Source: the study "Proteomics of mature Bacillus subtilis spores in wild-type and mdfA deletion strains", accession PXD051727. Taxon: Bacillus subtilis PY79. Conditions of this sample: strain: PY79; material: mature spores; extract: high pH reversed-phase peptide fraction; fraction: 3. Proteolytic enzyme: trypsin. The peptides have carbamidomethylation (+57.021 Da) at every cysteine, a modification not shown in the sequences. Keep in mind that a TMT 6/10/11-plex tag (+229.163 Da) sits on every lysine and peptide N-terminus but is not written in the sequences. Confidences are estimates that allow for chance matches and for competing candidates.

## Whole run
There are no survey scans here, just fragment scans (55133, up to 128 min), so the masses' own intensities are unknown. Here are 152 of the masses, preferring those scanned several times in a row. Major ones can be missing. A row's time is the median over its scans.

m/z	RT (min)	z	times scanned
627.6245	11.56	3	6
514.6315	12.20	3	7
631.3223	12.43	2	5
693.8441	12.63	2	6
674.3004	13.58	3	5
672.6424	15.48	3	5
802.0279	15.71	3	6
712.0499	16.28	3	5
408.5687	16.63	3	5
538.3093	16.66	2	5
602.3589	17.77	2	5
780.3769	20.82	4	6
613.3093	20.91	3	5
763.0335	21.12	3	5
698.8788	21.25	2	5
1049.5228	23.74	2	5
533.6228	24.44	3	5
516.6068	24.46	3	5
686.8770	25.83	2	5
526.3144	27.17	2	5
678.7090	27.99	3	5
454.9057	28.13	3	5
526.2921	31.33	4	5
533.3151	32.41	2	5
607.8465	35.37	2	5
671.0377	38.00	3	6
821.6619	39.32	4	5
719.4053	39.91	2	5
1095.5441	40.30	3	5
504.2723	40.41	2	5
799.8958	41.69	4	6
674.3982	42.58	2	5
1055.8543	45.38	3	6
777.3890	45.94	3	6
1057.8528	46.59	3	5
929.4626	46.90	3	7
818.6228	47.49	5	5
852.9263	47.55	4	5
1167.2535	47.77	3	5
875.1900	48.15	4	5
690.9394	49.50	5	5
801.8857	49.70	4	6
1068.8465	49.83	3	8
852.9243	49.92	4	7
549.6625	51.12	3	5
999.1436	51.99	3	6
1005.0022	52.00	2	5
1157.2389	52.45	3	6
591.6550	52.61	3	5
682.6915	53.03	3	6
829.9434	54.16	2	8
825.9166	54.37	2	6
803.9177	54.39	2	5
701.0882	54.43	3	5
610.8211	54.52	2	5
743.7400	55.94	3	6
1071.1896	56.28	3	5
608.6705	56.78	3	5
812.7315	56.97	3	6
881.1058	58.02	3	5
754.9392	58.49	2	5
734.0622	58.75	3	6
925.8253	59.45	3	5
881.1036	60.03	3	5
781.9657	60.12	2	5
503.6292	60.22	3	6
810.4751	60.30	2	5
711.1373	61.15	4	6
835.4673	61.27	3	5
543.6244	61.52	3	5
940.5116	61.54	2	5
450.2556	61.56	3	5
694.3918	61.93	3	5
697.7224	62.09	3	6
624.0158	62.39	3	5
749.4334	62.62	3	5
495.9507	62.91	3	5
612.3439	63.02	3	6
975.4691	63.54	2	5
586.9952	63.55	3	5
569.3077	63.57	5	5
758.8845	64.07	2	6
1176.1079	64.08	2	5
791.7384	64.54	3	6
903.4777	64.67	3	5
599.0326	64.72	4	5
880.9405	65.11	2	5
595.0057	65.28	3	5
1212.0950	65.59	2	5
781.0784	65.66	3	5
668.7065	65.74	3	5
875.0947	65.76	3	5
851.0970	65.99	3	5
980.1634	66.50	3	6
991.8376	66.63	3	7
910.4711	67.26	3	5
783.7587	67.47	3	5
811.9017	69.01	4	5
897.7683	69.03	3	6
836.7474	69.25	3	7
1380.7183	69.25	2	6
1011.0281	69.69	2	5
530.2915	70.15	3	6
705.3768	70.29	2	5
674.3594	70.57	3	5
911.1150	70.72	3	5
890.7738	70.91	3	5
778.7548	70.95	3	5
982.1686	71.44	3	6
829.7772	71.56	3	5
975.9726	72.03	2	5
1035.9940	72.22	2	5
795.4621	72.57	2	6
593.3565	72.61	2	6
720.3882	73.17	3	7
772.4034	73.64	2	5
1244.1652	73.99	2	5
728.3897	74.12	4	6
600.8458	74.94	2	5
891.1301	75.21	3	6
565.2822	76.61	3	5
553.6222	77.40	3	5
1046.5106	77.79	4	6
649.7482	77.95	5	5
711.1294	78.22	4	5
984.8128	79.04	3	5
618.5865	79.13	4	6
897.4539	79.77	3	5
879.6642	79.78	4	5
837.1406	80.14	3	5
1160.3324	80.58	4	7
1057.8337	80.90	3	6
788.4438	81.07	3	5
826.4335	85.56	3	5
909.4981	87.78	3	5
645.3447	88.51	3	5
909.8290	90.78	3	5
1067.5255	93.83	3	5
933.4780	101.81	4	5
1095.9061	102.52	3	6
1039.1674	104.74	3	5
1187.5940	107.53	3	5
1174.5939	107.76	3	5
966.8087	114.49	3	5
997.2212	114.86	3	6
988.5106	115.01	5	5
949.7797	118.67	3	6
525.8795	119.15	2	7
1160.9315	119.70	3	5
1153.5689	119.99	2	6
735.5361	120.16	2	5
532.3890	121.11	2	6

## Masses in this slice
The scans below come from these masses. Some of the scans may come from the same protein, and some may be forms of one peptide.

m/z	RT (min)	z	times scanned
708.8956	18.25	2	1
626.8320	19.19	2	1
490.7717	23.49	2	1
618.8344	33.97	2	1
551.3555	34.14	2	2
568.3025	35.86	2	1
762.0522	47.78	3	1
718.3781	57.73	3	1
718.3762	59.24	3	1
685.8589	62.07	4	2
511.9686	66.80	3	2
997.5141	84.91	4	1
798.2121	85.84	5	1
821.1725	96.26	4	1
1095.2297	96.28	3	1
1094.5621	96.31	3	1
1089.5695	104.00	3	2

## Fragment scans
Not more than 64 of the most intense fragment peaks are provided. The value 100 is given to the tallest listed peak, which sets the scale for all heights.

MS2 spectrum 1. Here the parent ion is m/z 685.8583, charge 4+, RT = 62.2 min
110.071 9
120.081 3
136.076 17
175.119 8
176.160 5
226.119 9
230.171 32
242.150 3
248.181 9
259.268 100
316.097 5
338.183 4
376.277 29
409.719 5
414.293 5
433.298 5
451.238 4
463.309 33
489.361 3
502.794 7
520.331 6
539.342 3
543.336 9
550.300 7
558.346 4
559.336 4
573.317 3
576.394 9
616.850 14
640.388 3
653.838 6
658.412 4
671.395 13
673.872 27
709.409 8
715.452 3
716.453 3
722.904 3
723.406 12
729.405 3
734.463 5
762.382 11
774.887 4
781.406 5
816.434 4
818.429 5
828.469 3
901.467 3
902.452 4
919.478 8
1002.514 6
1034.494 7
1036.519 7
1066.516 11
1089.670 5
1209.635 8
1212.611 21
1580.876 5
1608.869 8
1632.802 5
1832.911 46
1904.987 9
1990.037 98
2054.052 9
Peptide call: AIEQM(+15.99)TM(+15.99)PQLGESVTEGTISK (prob. 99%)
From: Lipoamide acyltransferase component of branched-chain alpha-keto acid dehydrogenase complex (bfmBB, P37942)
Marked peaks:
376.277  y_1
463.309  y_2
576.394  y_3
734.463  y_5
414.293  b_2
543.336  b_3
671.395  b_4
818.429  b_5
919.478  b_6
1066.516  b_7
716.453  y_5-H2O
1904.987  y_16-H2O
901.467  b_6-H2O
902.452  b_6-NH3
1002.514  b_7-CH4SO
230.171  whole tag

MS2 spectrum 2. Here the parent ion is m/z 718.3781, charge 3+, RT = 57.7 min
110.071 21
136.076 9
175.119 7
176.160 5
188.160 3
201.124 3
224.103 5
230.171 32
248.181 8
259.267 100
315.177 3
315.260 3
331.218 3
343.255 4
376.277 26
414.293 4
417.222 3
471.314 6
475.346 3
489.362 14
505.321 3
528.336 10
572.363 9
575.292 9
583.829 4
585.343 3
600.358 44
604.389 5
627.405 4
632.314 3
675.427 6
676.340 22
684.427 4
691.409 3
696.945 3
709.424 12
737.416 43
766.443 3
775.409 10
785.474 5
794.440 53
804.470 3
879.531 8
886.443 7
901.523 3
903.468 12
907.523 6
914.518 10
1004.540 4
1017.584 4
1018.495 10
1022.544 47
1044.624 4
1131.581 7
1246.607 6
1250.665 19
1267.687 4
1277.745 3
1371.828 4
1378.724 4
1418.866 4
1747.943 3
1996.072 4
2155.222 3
Peptide call: LAGEHGIDLDQVTGTGAGGR (prob. 99%)
From: Lipoamide acyltransferase component of branched-chain alpha-keto acid dehydrogenase complex (bfmBB, P37942)
Marked peaks:
175.119  y_1
417.222  y_5
575.292  y_7
676.340  y_8
775.409  y_9
903.468  y_10
1018.495  y_11
1131.581  y_12
1246.607  y_13
343.255  b_1
414.293  b_2
471.314  b_3
600.358  b_4
737.416  b_5
794.440  b_6
907.523  b_7
1022.544  b_8
1250.665  b_10
1378.724  b_11
886.443  y_10-NH3
1004.540  b_8-H2O
315.260  a_1
572.363  a_4
709.424  a_5
766.443  a_6
879.531  a_7
201.124  int. VT
110.071  imm(H)
230.171  whole tag

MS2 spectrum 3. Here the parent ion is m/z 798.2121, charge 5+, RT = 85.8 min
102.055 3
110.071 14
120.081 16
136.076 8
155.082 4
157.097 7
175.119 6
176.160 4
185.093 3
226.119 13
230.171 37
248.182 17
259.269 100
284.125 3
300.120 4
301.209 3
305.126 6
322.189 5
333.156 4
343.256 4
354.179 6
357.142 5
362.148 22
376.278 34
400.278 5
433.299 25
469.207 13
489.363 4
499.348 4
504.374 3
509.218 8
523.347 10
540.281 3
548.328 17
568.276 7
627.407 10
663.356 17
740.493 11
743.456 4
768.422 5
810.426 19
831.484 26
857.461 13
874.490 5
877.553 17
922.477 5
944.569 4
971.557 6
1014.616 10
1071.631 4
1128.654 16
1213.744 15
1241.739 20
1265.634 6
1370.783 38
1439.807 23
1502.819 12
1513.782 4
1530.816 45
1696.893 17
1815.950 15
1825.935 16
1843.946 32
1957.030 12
Peptide call: AVVQIHHGGIECPSELVPQQDVVGPSDVFDN(+0.98)GK (prob. 99%)
From: Probable NADH-dependent flavin oxidoreductase YqiG (yqiG, P54524)
Marked peaks:
376.278  y_1
433.299  y_2
548.328  y_3
663.356  y_4
810.426  y_5
1265.634  y_10
301.209  b_1
400.278  b_2
499.348  b_3
627.407  b_4
740.493  b_5
877.553  b_6
1014.616  b_7
1071.631  b_8
1128.654  b_9
1241.739  b_10
1370.783  b_11
1530.816  b_12
1843.946  b_15
922.477  b_15^2
1957.030  b_16
1513.782  b_12-NH3
1696.893  b_14-H2O
1825.935  b_15-H2O
1213.744  a_10
1502.819  a_12
1815.950  a_15
155.082  int. GP
157.097  int. VG
185.093  int. PS
226.119  int. PQ
300.120  int. PSD
354.179  int. PQQ
357.142  int. GPSD
469.207  int. PQQD
568.276  int. PQQDV
102.055  imm(E)
110.071  imm(H)
120.081  imm(F)
230.171  whole tag

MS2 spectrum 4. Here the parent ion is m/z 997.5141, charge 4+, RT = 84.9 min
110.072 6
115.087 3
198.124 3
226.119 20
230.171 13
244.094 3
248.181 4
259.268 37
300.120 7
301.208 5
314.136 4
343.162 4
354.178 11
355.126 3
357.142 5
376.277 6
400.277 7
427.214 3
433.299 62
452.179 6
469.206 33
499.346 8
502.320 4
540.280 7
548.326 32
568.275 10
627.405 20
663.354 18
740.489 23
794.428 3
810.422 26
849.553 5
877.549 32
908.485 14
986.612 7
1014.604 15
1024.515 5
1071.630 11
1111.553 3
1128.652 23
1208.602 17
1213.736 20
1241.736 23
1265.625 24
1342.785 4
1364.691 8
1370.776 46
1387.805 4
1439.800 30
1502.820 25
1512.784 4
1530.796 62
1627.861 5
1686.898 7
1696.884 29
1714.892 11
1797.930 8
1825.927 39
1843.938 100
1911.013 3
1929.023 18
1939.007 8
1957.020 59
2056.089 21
The same neutral mass as scan 3, in a different charge state. The peaks in common include scan 3's b_15, b_16, y_1, y_2, y_3, y_4, y_5 and y_10.
Peptide call: AVVQIHHGGIECPSELVPQQDVVGPSDVFDN(+0.98)GK (prob. 99%)
From: Probable NADH-dependent flavin oxidoreductase YqiG (yqiG, P54524)
Marked peaks:
376.277  y_1
433.299  y_2
548.326  y_3
663.354  y_4
810.422  y_5
1024.515  y_7
1111.553  y_8
1208.602  y_9
1265.625  y_10
1364.691  y_11
301.208  b_1
400.277  b_2
499.346  b_3
627.405  b_4
740.489  b_5
877.549  b_6
1014.604  b_7
1071.630  b_8
1128.652  b_9
1241.736  b_10
1370.776  b_11
1627.861  b_13
1714.892  b_14
1843.938  b_15
1957.020  b_16
2056.089  b_17
1696.884  b_14-H2O
1825.927  b_15-H2O
1939.007  b_16-H2O
849.553  a_6
986.612  a_7
1213.736  a_10
1342.785  a_11
1686.898  a_14
1929.023  a_16
198.124  int. PQ-CO
226.119  int. PQ
244.094  int. QD
300.120  int. PSD
314.136  int. PSE
343.162  int. QDV
354.178  int. PQQ
357.142  int. GPSD
469.206  int. PQQD
568.275  int. PQQDV
110.072  imm(H)
230.171  whole tag

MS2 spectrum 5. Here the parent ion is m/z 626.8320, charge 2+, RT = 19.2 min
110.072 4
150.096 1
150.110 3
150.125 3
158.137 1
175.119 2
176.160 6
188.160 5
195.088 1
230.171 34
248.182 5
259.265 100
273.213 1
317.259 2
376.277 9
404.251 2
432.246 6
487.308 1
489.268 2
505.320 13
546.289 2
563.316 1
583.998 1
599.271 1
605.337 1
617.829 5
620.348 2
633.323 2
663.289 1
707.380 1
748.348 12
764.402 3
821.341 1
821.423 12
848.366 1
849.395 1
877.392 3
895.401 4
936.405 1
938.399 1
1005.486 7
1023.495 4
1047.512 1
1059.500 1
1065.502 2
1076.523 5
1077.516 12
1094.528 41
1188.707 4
Peptide call: W(+15.99)GGSDEK (prob. 90%)
From: Probable NADH-dependent flavin oxidoreductase YqiG (yqiG, P54524)
Marked peaks:
376.277  y_1
505.320  y_2
620.348  y_3
707.380  y_4
764.402  y_5
821.423  y_6
432.246  b_1
489.268  b_2
546.289  b_3
633.323  b_4
748.348  b_5
877.392  b_6
487.308  y_2-H2O
404.251  a_1
849.395  a_6
617.829  p-H2O^2
230.171  whole tag

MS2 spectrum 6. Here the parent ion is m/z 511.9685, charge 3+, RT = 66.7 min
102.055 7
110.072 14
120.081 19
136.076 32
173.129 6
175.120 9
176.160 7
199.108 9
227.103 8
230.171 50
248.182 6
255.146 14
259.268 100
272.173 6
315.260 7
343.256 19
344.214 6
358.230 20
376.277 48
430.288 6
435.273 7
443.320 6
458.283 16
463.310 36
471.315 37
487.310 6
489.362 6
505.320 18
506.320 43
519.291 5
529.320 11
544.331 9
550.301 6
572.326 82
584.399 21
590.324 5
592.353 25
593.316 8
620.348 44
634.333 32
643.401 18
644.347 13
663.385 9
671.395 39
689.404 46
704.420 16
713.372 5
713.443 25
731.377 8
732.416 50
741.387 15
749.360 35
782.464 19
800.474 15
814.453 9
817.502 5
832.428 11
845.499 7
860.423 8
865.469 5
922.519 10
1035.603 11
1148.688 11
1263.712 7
Peptide call: QILESIDEK isolated at M+1 (prob. 99%)
From: Lipoamide acyltransferase component of branched-chain alpha-keto acid dehydrogenase complex (bfmBB, P37942)
Marked peaks:
376.277  y_1
505.320  y_2
620.348  y_3
358.230  b_1
471.315  b_2
584.399  b_3
713.443  b_4
800.474  b_5
487.310  y_2-H2O
782.464  b_5-H2O
443.320  a_2
102.055  imm(E)
230.171  whole tag
506.320  y_2 iso1

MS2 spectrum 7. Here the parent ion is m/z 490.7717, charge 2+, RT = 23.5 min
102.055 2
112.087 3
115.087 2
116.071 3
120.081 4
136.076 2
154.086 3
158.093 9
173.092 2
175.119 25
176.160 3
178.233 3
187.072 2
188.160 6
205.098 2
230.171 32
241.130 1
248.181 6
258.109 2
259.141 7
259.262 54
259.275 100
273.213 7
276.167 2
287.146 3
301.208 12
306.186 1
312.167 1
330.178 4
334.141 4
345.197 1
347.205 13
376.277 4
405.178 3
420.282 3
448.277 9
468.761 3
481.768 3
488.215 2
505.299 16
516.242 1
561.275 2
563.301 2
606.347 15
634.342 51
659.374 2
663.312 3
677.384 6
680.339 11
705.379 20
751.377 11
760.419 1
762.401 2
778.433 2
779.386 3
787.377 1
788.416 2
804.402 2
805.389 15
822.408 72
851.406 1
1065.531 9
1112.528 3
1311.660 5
Peptide call: AFGEATR (prob. 99%)
From: Probable NADH-dependent flavin oxidoreductase YqiG (yqiG, P54524)
Marked peaks:
175.119  y_1
276.167  y_2
347.205  y_3
680.339  y_6
301.208  b_1
448.277  b_2
505.299  b_3
634.342  b_4
705.379  b_5
158.093  y_1-NH3
259.141  y_2-NH3
330.178  y_3-NH3
516.242  y_5-NH3
663.312  y_6-NH3
788.416  b_6-H2O
273.213  a_1
420.282  a_2
606.347  a_4
677.384  a_5
481.768  p-H2O^2
258.109  int. GEA
334.141  int. FGE
405.178  int. FGEA
102.055  imm(E)
112.087  imm(R-NH3)
120.081  imm(F)
230.171  whole tag

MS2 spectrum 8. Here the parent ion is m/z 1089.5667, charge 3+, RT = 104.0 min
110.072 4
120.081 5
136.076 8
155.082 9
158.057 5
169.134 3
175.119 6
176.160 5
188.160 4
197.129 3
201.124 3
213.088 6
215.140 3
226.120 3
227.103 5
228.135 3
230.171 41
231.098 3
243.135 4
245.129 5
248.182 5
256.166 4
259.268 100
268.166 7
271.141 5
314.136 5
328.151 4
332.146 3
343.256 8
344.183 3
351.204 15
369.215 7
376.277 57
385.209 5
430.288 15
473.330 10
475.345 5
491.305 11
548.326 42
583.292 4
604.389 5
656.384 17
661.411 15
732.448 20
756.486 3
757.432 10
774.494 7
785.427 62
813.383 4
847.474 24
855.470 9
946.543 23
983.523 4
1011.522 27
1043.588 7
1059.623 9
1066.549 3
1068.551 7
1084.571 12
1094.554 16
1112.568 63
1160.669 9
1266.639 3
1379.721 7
Peptide call: LSPEEPETPGLTMTETYTLVDALGDK isolated at M+1 (prob. 99%)
From: Probable NADH-dependent flavin oxidoreductase YqiG (yqiG, P54524)
Marked peaks:
376.277  y_1
491.305  y_2
548.326  y_3
661.411  y_4
732.448  y_5
847.474  y_6
946.543  y_7
1059.623  y_8
1160.669  y_9
343.256  b_1
430.288  b_2
656.384  b_4
785.427  b_5
1011.522  b_7
1112.568  b_8
1266.639  b_10
1379.721  b_11
1094.554  b_8-H2O
757.432  a_5
983.523  a_7
1084.571  a_8
155.082  int. PG
197.129  int. LT-H2O
213.088  int. ET-H2O
215.140  int. LT
227.103  int. PE
231.098  int. ET
268.166  int. PGL
314.136  int. SPE
328.151  int. PET
332.146  int. TET
369.215  int. TPGL
136.076  imm(Y)
230.171  whole tag

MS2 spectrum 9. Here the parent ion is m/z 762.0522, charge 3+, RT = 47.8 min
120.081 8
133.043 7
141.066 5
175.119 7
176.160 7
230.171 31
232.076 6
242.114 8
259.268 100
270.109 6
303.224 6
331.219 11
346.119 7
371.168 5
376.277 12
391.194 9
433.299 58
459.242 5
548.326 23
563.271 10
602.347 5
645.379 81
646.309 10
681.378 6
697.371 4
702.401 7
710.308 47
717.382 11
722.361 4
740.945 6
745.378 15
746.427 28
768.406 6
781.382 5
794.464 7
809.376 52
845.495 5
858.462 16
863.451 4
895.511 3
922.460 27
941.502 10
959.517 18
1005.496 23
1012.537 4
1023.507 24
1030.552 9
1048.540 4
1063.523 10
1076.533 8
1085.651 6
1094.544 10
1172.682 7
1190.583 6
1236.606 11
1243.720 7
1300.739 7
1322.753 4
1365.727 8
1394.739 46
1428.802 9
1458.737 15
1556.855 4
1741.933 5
Peptide call: EM(+15.99)GM(+15.99)VITACANVTPDGK (prob. 99%)
From: Probable NADH-dependent flavin oxidoreductase YqiG (yqiG, P54524)
Marked peaks:
376.277  y_1
433.299  y_2
548.326  y_3
645.379  y_4
746.427  y_5
845.495  y_6
563.271  b_3
710.308  b_4
809.376  b_5
922.460  b_6
1023.507  b_7
1094.544  b_8
1458.737  y_12-NH3
646.309  b_4-CH4SO
745.378  b_5-CH4SO
858.462  b_6-CH4SO
1005.496  b_7-H2O
1030.552  b_8-CH4SO
1076.533  b_8-H2O
1190.583  b_9-CH4SO
331.219  a_1
781.382  a_5
232.076  int. AC
270.109  int. PDG
346.119  int. CAN
133.043  imm(C(cam))
230.171  whole tag

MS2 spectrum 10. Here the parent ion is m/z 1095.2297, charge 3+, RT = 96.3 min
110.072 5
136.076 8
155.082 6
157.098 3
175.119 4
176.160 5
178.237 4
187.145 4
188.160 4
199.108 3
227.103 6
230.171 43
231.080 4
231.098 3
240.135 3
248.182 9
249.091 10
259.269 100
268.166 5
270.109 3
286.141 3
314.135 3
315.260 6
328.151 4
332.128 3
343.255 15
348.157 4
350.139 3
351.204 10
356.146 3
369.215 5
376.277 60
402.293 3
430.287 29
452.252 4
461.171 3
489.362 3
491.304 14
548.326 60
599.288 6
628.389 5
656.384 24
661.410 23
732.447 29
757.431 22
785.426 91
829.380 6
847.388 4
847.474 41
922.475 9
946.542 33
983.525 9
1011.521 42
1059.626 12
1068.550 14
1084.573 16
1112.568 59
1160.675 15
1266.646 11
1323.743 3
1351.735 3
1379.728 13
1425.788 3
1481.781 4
Peptide call: LSPEEPETPGLTM(+15.99)TETYTLVDALGDK isolated at M+2 (prob. 99%)
From: Probable NADH-dependent flavin oxidoreductase YqiG (yqiG, P54524)
Marked peaks:
376.277  y_1
491.304  y_2
548.326  y_3
661.410  y_4
732.447  y_5
847.474  y_6
946.542  y_7
1059.626  y_8
1160.675  y_9
1323.743  y_10
343.255  b_1
430.287  b_2
656.384  b_4
785.426  b_5
1011.521  b_7
1112.568  b_8
1266.646  b_10
1379.728  b_11
315.260  a_1
402.293  a_2
628.389  a_4
757.431  a_5
983.525  a_7
1084.573  a_8
1351.735  a_11
155.082  int. PG
199.108  int. TP
227.103  int. PE
231.080  int. TM(+15.99)-H2O
231.098  int. ET
249.091  int. TM(+15.99)
268.166  int. PGL
286.141  int. VDA
314.135  int. SPE
328.151  int. PET
332.128  int. TM(+15.99)T-H2O
350.139  int. TM(+15.99)T
356.146  int. PEE
369.215  int. TPGL
136.076  imm(Y)
230.171  whole tag

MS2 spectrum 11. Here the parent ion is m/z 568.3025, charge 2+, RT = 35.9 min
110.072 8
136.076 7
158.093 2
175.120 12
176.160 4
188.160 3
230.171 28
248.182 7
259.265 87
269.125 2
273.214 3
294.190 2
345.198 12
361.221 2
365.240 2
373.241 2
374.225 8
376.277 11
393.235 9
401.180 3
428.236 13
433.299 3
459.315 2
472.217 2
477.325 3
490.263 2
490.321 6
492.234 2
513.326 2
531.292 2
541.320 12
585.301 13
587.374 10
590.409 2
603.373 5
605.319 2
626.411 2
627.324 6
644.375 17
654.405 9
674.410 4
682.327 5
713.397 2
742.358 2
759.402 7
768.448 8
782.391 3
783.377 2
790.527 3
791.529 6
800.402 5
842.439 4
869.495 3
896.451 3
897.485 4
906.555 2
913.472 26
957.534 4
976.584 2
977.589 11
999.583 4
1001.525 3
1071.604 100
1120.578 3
Peptide call: M(+15.99)DLLNER (prob. 90%)
From: Probable NADH-dependent flavin oxidoreductase YqiG (yqiG, P54524)
Marked peaks:
175.120  y_1
531.292  y_4
644.375  y_5
759.402  y_6
492.234  b_2
605.319  b_3
158.093  y_1-NH3
401.180  y_3-NH3
428.236  b_2-CH4SO
541.320  b_3-CH4SO
654.405  b_4-CH4SO
768.448  b_5-CH4SO
897.485  b_6-CH4SO
230.171  whole tag

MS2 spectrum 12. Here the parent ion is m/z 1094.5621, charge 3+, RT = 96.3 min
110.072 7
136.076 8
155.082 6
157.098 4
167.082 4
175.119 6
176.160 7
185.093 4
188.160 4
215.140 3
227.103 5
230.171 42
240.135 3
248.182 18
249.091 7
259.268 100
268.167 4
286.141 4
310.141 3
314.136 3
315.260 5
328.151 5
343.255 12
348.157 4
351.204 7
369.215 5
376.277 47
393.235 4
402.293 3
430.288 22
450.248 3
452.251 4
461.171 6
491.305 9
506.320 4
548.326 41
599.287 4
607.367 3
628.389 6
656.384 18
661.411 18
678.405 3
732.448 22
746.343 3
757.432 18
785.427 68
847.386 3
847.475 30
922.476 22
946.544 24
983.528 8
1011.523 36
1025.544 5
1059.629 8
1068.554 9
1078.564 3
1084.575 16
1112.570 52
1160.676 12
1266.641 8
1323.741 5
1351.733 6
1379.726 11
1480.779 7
Peptide call: LSPEEPETPGLTM(+15.99)TETYTLVDALGDK (prob. 99%)
From: Probable NADH-dependent flavin oxidoreductase YqiG (yqiG, P54524)
Marked peaks:
376.277  y_1
491.305  y_2
548.326  y_3
661.411  y_4
732.448  y_5
847.475  y_6
946.544  y_7
1059.629  y_8
1160.676  y_9
1323.741  y_10
343.255  b_1
430.288  b_2
656.384  b_4
785.427  b_5
1011.523  b_7
1112.570  b_8
1266.641  b_10
1379.726  b_11
1480.779  b_12
315.260  a_1
402.293  a_2
628.389  a_4
757.432  a_5
983.528  a_7
1084.575  a_8
1351.733  a_11
155.082  int. PG
157.098  int. SP-CO
167.082  int. SP-H2O
185.093  int. SP
215.140  int. LT
227.103  int. PE
249.091  int. TM(+15.99)
268.167  int. PGL
286.141  int. VDA
310.141  int. PET-H2O
314.136  int. SPE
328.151  int. PET
369.215  int. TPGL
136.076  imm(Y)
230.171  whole tag

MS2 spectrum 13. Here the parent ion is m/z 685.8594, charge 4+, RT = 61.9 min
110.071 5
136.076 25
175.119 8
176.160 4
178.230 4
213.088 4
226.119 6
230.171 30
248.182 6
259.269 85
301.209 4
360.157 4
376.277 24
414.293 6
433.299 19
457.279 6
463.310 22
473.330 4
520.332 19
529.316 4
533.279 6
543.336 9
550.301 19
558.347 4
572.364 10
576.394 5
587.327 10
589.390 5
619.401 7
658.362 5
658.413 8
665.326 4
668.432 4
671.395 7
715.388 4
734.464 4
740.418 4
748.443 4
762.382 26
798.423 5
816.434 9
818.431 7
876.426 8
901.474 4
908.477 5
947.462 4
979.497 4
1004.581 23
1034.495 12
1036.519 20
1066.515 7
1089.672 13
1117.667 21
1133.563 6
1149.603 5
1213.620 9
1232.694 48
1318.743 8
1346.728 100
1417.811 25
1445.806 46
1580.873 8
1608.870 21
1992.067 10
Same precursor as scan 1 and at about the same time. Recurring here: that scan's b_3, b_4, b_5, b_7, y_1, y_2, y_3 and y_5.
Peptide call: AIEQM(+15.99)TM(+15.99)PQLGESVTEGTISK (prob. 90%)
From: Lipoamide acyltransferase component of branched-chain alpha-keto acid dehydrogenase complex (bfmBB, P37942)
Marked peaks:
376.277  y_1
463.310  y_2
576.394  y_3
734.464  y_5
301.209  b_1
414.293  b_2
543.336  b_3
671.395  b_4
818.431  b_5
1066.515  b_7
901.474  b_6-H2O
230.171  whole tag

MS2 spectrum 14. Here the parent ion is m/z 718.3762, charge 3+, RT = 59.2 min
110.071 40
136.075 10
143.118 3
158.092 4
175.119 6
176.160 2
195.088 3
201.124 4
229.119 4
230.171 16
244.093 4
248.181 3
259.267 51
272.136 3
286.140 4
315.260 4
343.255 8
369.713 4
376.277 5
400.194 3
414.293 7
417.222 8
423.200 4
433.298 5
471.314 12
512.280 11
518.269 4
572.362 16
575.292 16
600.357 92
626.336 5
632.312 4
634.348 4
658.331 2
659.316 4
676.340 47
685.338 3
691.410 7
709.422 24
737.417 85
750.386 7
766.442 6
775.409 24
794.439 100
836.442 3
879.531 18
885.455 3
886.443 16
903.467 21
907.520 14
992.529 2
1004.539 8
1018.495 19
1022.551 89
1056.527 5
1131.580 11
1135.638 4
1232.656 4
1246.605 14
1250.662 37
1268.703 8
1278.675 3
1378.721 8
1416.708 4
The same precursor as scan 2, but 2 min later. The peaks in common include scan 2's y_5, y_7, y_8, y_9, y_10, y_11, y_12 and y_13.
Peptide call: LAGEHGIDLDQVTGTGAGGR (prob. 99%)
From: Lipoamide acyltransferase component of branched-chain alpha-keto acid dehydrogenase complex (bfmBB, P37942)
Marked peaks:
175.119  y_1
417.222  y_5
518.269  y_6
575.292  y_7
676.340  y_8
775.409  y_9
903.467  y_10
1018.495  y_11
1131.580  y_12
1246.605  y_13
1416.708  y_15
343.255  b_1
414.293  b_2
471.314  b_3
600.357  b_4
737.417  b_5
794.439  b_6
907.520  b_7
1022.551  b_8
1135.638  b_9
1250.662  b_10
1378.721  b_11
158.092  y_1-NH3
272.136  y_3-NH3
400.194  y_5-NH3
658.331  y_8-H2O
659.316  y_8-NH3
885.455  y_10-H2O
886.443  y_10-NH3
1004.539  b_8-H2O
1232.656  b_10-H2O
315.260  a_1
572.362  a_4
709.422  a_5
766.442  a_6
879.531  a_7
195.088  int. HG
201.124  int. VT
229.119  int. ID
244.093  int. DQ
286.140  int. GID
423.200  int. HGID
110.071  imm(H)
230.171  whole tag

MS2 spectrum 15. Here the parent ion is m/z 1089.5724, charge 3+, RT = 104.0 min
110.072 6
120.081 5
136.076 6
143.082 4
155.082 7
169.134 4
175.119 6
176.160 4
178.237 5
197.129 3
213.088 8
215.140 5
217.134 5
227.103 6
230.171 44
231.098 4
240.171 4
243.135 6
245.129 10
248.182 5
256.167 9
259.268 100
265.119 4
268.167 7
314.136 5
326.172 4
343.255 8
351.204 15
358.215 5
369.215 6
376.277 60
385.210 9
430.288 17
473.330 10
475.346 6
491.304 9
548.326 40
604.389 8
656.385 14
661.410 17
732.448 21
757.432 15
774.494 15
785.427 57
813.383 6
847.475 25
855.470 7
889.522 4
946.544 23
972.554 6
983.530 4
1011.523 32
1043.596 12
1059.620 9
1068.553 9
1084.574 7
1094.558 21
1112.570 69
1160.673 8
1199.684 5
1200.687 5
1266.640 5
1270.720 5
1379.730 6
Peptide call: LSPEEPETPGLTMTETYTLVDALGDK isolated at M+1 (prob. 99%)
From: Probable NADH-dependent flavin oxidoreductase YqiG (yqiG, P54524)
Marked peaks:
376.277  y_1
491.304  y_2
548.326  y_3
661.410  y_4
732.448  y_5
847.475  y_6
946.544  y_7
1059.620  y_8
1160.673  y_9
343.255  b_1
430.288  b_2
656.385  b_4
785.427  b_5
1011.523  b_7
1112.570  b_8
1266.640  b_10
1379.730  b_11
358.215  y_5-NH3^2
1068.553  y_18-H2O^2
1094.558  b_8-H2O
757.432  a_5
983.530  a_7
1084.574  a_8
155.082  int. PG
197.129  int. LT-H2O
213.088  int. ET-H2O
215.140  int. LT
227.103  int. PE
231.098  int. ET
265.119  int. TY
268.167  int. PGL
314.136  int. SPE
369.215  int. TPGL
136.076  imm(Y)
230.171  whole tag

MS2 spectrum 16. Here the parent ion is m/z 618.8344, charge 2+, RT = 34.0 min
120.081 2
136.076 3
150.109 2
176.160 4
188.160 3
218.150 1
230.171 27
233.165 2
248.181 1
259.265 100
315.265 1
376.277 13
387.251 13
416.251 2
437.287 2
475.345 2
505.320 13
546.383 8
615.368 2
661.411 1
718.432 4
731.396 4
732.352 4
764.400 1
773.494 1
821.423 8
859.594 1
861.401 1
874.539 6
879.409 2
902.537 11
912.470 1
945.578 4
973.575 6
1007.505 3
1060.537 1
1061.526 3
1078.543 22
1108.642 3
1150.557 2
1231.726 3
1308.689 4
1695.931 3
Relative to scan 5, the neutral mass is about 16.00 Da lighter. Recurring here: scan 5's y_1, y_2, y_5 and y_6. Shifted by that mass: that scan's b_1 to 416.251, b_5 to 732.352, b_6 to 861.401.
Peptide call: WGGSDEK (prob. 90%)
From: Probable NADH-dependent flavin oxidoreductase YqiG (yqiG, P54524)
Marked peaks:
376.277  y_1
505.320  y_2
764.400  y_5
821.423  y_6
416.251  b_1
732.352  b_5
861.401  b_6
230.171  whole tag

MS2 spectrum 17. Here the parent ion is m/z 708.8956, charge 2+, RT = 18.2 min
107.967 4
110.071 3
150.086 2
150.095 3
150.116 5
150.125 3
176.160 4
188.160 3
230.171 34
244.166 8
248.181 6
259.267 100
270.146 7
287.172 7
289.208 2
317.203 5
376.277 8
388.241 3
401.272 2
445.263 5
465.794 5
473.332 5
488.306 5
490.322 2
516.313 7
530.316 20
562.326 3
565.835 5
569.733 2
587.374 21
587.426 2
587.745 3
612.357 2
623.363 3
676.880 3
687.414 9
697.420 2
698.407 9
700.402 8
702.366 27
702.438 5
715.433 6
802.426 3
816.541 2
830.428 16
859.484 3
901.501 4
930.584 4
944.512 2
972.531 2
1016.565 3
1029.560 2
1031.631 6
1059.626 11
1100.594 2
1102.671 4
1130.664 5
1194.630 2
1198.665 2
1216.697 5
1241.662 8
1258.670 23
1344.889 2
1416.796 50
Peptide call: SAGAADQPNK (prob. 99%)
From: Lipoamide acyltransferase component of branched-chain alpha-keto acid dehydrogenase complex (bfmBB, P37942)
Marked peaks:
376.277  y_1
490.322  y_2
587.374  y_3
715.433  y_4
901.501  y_6
972.531  y_7
1029.560  y_8
1100.594  y_9
317.203  b_1
388.241  b_2
445.263  b_3
702.366  b_6
830.428  b_7
697.420  y_4-H2O
698.407  y_4-NH3
289.208  a_1
802.426  a_7
1416.796  p
230.171  whole tag

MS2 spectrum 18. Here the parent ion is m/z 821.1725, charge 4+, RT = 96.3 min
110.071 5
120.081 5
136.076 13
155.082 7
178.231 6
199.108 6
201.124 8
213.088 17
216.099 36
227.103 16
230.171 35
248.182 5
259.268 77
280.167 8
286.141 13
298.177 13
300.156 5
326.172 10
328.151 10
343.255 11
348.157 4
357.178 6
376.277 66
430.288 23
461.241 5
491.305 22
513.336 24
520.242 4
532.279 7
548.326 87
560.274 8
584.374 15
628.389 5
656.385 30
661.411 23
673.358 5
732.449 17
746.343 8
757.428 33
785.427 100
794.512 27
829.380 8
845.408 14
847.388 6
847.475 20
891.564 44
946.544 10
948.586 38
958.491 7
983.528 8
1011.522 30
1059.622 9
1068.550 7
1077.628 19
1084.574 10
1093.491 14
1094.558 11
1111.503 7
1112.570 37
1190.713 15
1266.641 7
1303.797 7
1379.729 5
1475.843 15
Same neutral mass as scan 12, in a different charge state and at about the same time. Shared peaks include that scan's y_1, y_2, y_3, y_4, y_5, y_6, y_7 and y_8.
Peptide call: LSPEEPETPGLTM(+15.99)TETYTLVDALGDK (prob. 99%)
From: Probable NADH-dependent flavin oxidoreductase YqiG (yqiG, P54524)
Marked peaks:
376.277  y_1
491.305  y_2
548.326  y_3
661.411  y_4
732.449  y_5
847.475  y_6
946.544  y_7
1059.622  y_8
343.255  b_1
430.288  b_2
656.385  b_4
785.427  b_5
1011.522  b_7
1112.570  b_8
1266.641  b_10
1379.729  b_11
1094.558  b_8-H2O
628.389  a_4
757.428  a_5
983.528  a_7
1084.574  a_8
155.082  int. PG
199.108  int. TP
227.103  int. PE
286.141  int. VDA
300.156  int. DAL
328.151  int. PET
357.178  int. DALG
136.076  imm(Y)
230.171  whole tag

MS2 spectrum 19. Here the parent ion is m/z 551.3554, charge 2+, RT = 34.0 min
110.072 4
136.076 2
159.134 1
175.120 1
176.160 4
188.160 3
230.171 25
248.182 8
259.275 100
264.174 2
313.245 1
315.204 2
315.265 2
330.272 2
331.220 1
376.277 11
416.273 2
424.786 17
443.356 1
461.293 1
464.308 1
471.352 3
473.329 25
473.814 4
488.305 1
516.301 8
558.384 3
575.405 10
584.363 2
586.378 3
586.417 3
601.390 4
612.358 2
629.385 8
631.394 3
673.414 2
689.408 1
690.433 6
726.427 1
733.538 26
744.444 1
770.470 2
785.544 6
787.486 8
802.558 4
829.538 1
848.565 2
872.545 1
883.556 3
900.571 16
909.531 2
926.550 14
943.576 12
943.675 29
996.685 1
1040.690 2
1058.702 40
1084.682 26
Peptide call: none found

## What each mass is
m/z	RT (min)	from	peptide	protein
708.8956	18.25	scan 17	SAGAADQPNK	bfmBB
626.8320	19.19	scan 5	W(+15.99)GGSDEK	yqiG
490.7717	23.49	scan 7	AFGEATR	yqiG
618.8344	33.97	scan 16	WGGSDEK	yqiG
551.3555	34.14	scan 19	no label	-
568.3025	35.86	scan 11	M(+15.99)DLLNER	yqiG
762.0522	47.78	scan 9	EM(+15.99)GM(+15.99)VITACANVTPDGK	yqiG
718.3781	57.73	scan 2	LAGEHGIDLDQVTGTGAGGR	bfmBB
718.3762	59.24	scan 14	LAGEHGIDLDQVTGTGAGGR	bfmBB
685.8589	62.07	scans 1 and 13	AIEQM(+15.99)TM(+15.99)PQLGESVTEGTISK	bfmBB
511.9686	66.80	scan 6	QILESIDEK isolated at M+1	bfmBB
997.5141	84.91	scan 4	AVVQIHHGGIECPSELVPQQDVVGPSDVFDN(+0.98)GK	yqiG
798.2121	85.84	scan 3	AVVQIHHGGIECPSELVPQQDVVGPSDVFDN(+0.98)GK	yqiG
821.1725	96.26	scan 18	LSPEEPETPGLTM(+15.99)TETYTLVDALGDK	yqiG
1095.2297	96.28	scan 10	LSPEEPETPGLTM(+15.99)TETYTLVDALGDK isolated at M+2	yqiG
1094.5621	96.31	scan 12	LSPEEPETPGLTM(+15.99)TETYTLVDALGDK	yqiG
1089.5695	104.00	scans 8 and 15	LSPEEPETPGLTMTETYTLVDALGDK isolated at M+1	yqiG

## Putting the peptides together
- Scans 1, 2, 6, 13, 14 and 17: 4 peptides of Lipoamide acyltransferase component of branched-chain alpha-keto acid dehydrogenase complex (bfmBB, P37942). These scans cover residues 2-22, 105-114, 124-143 and 412-420 of its 424 residues.
- Scans 3, 4, 5, 7, 8, 9, 10, 11, 12, 15, 16 and 18: 6 peptides of Probable NADH-dependent flavin oxidoreductase YqiG (yqiG, P54524). These scans cover residues 54-70, 101-133, 150-156, 191-197, 227-252 and 279-285 of its 372 residues.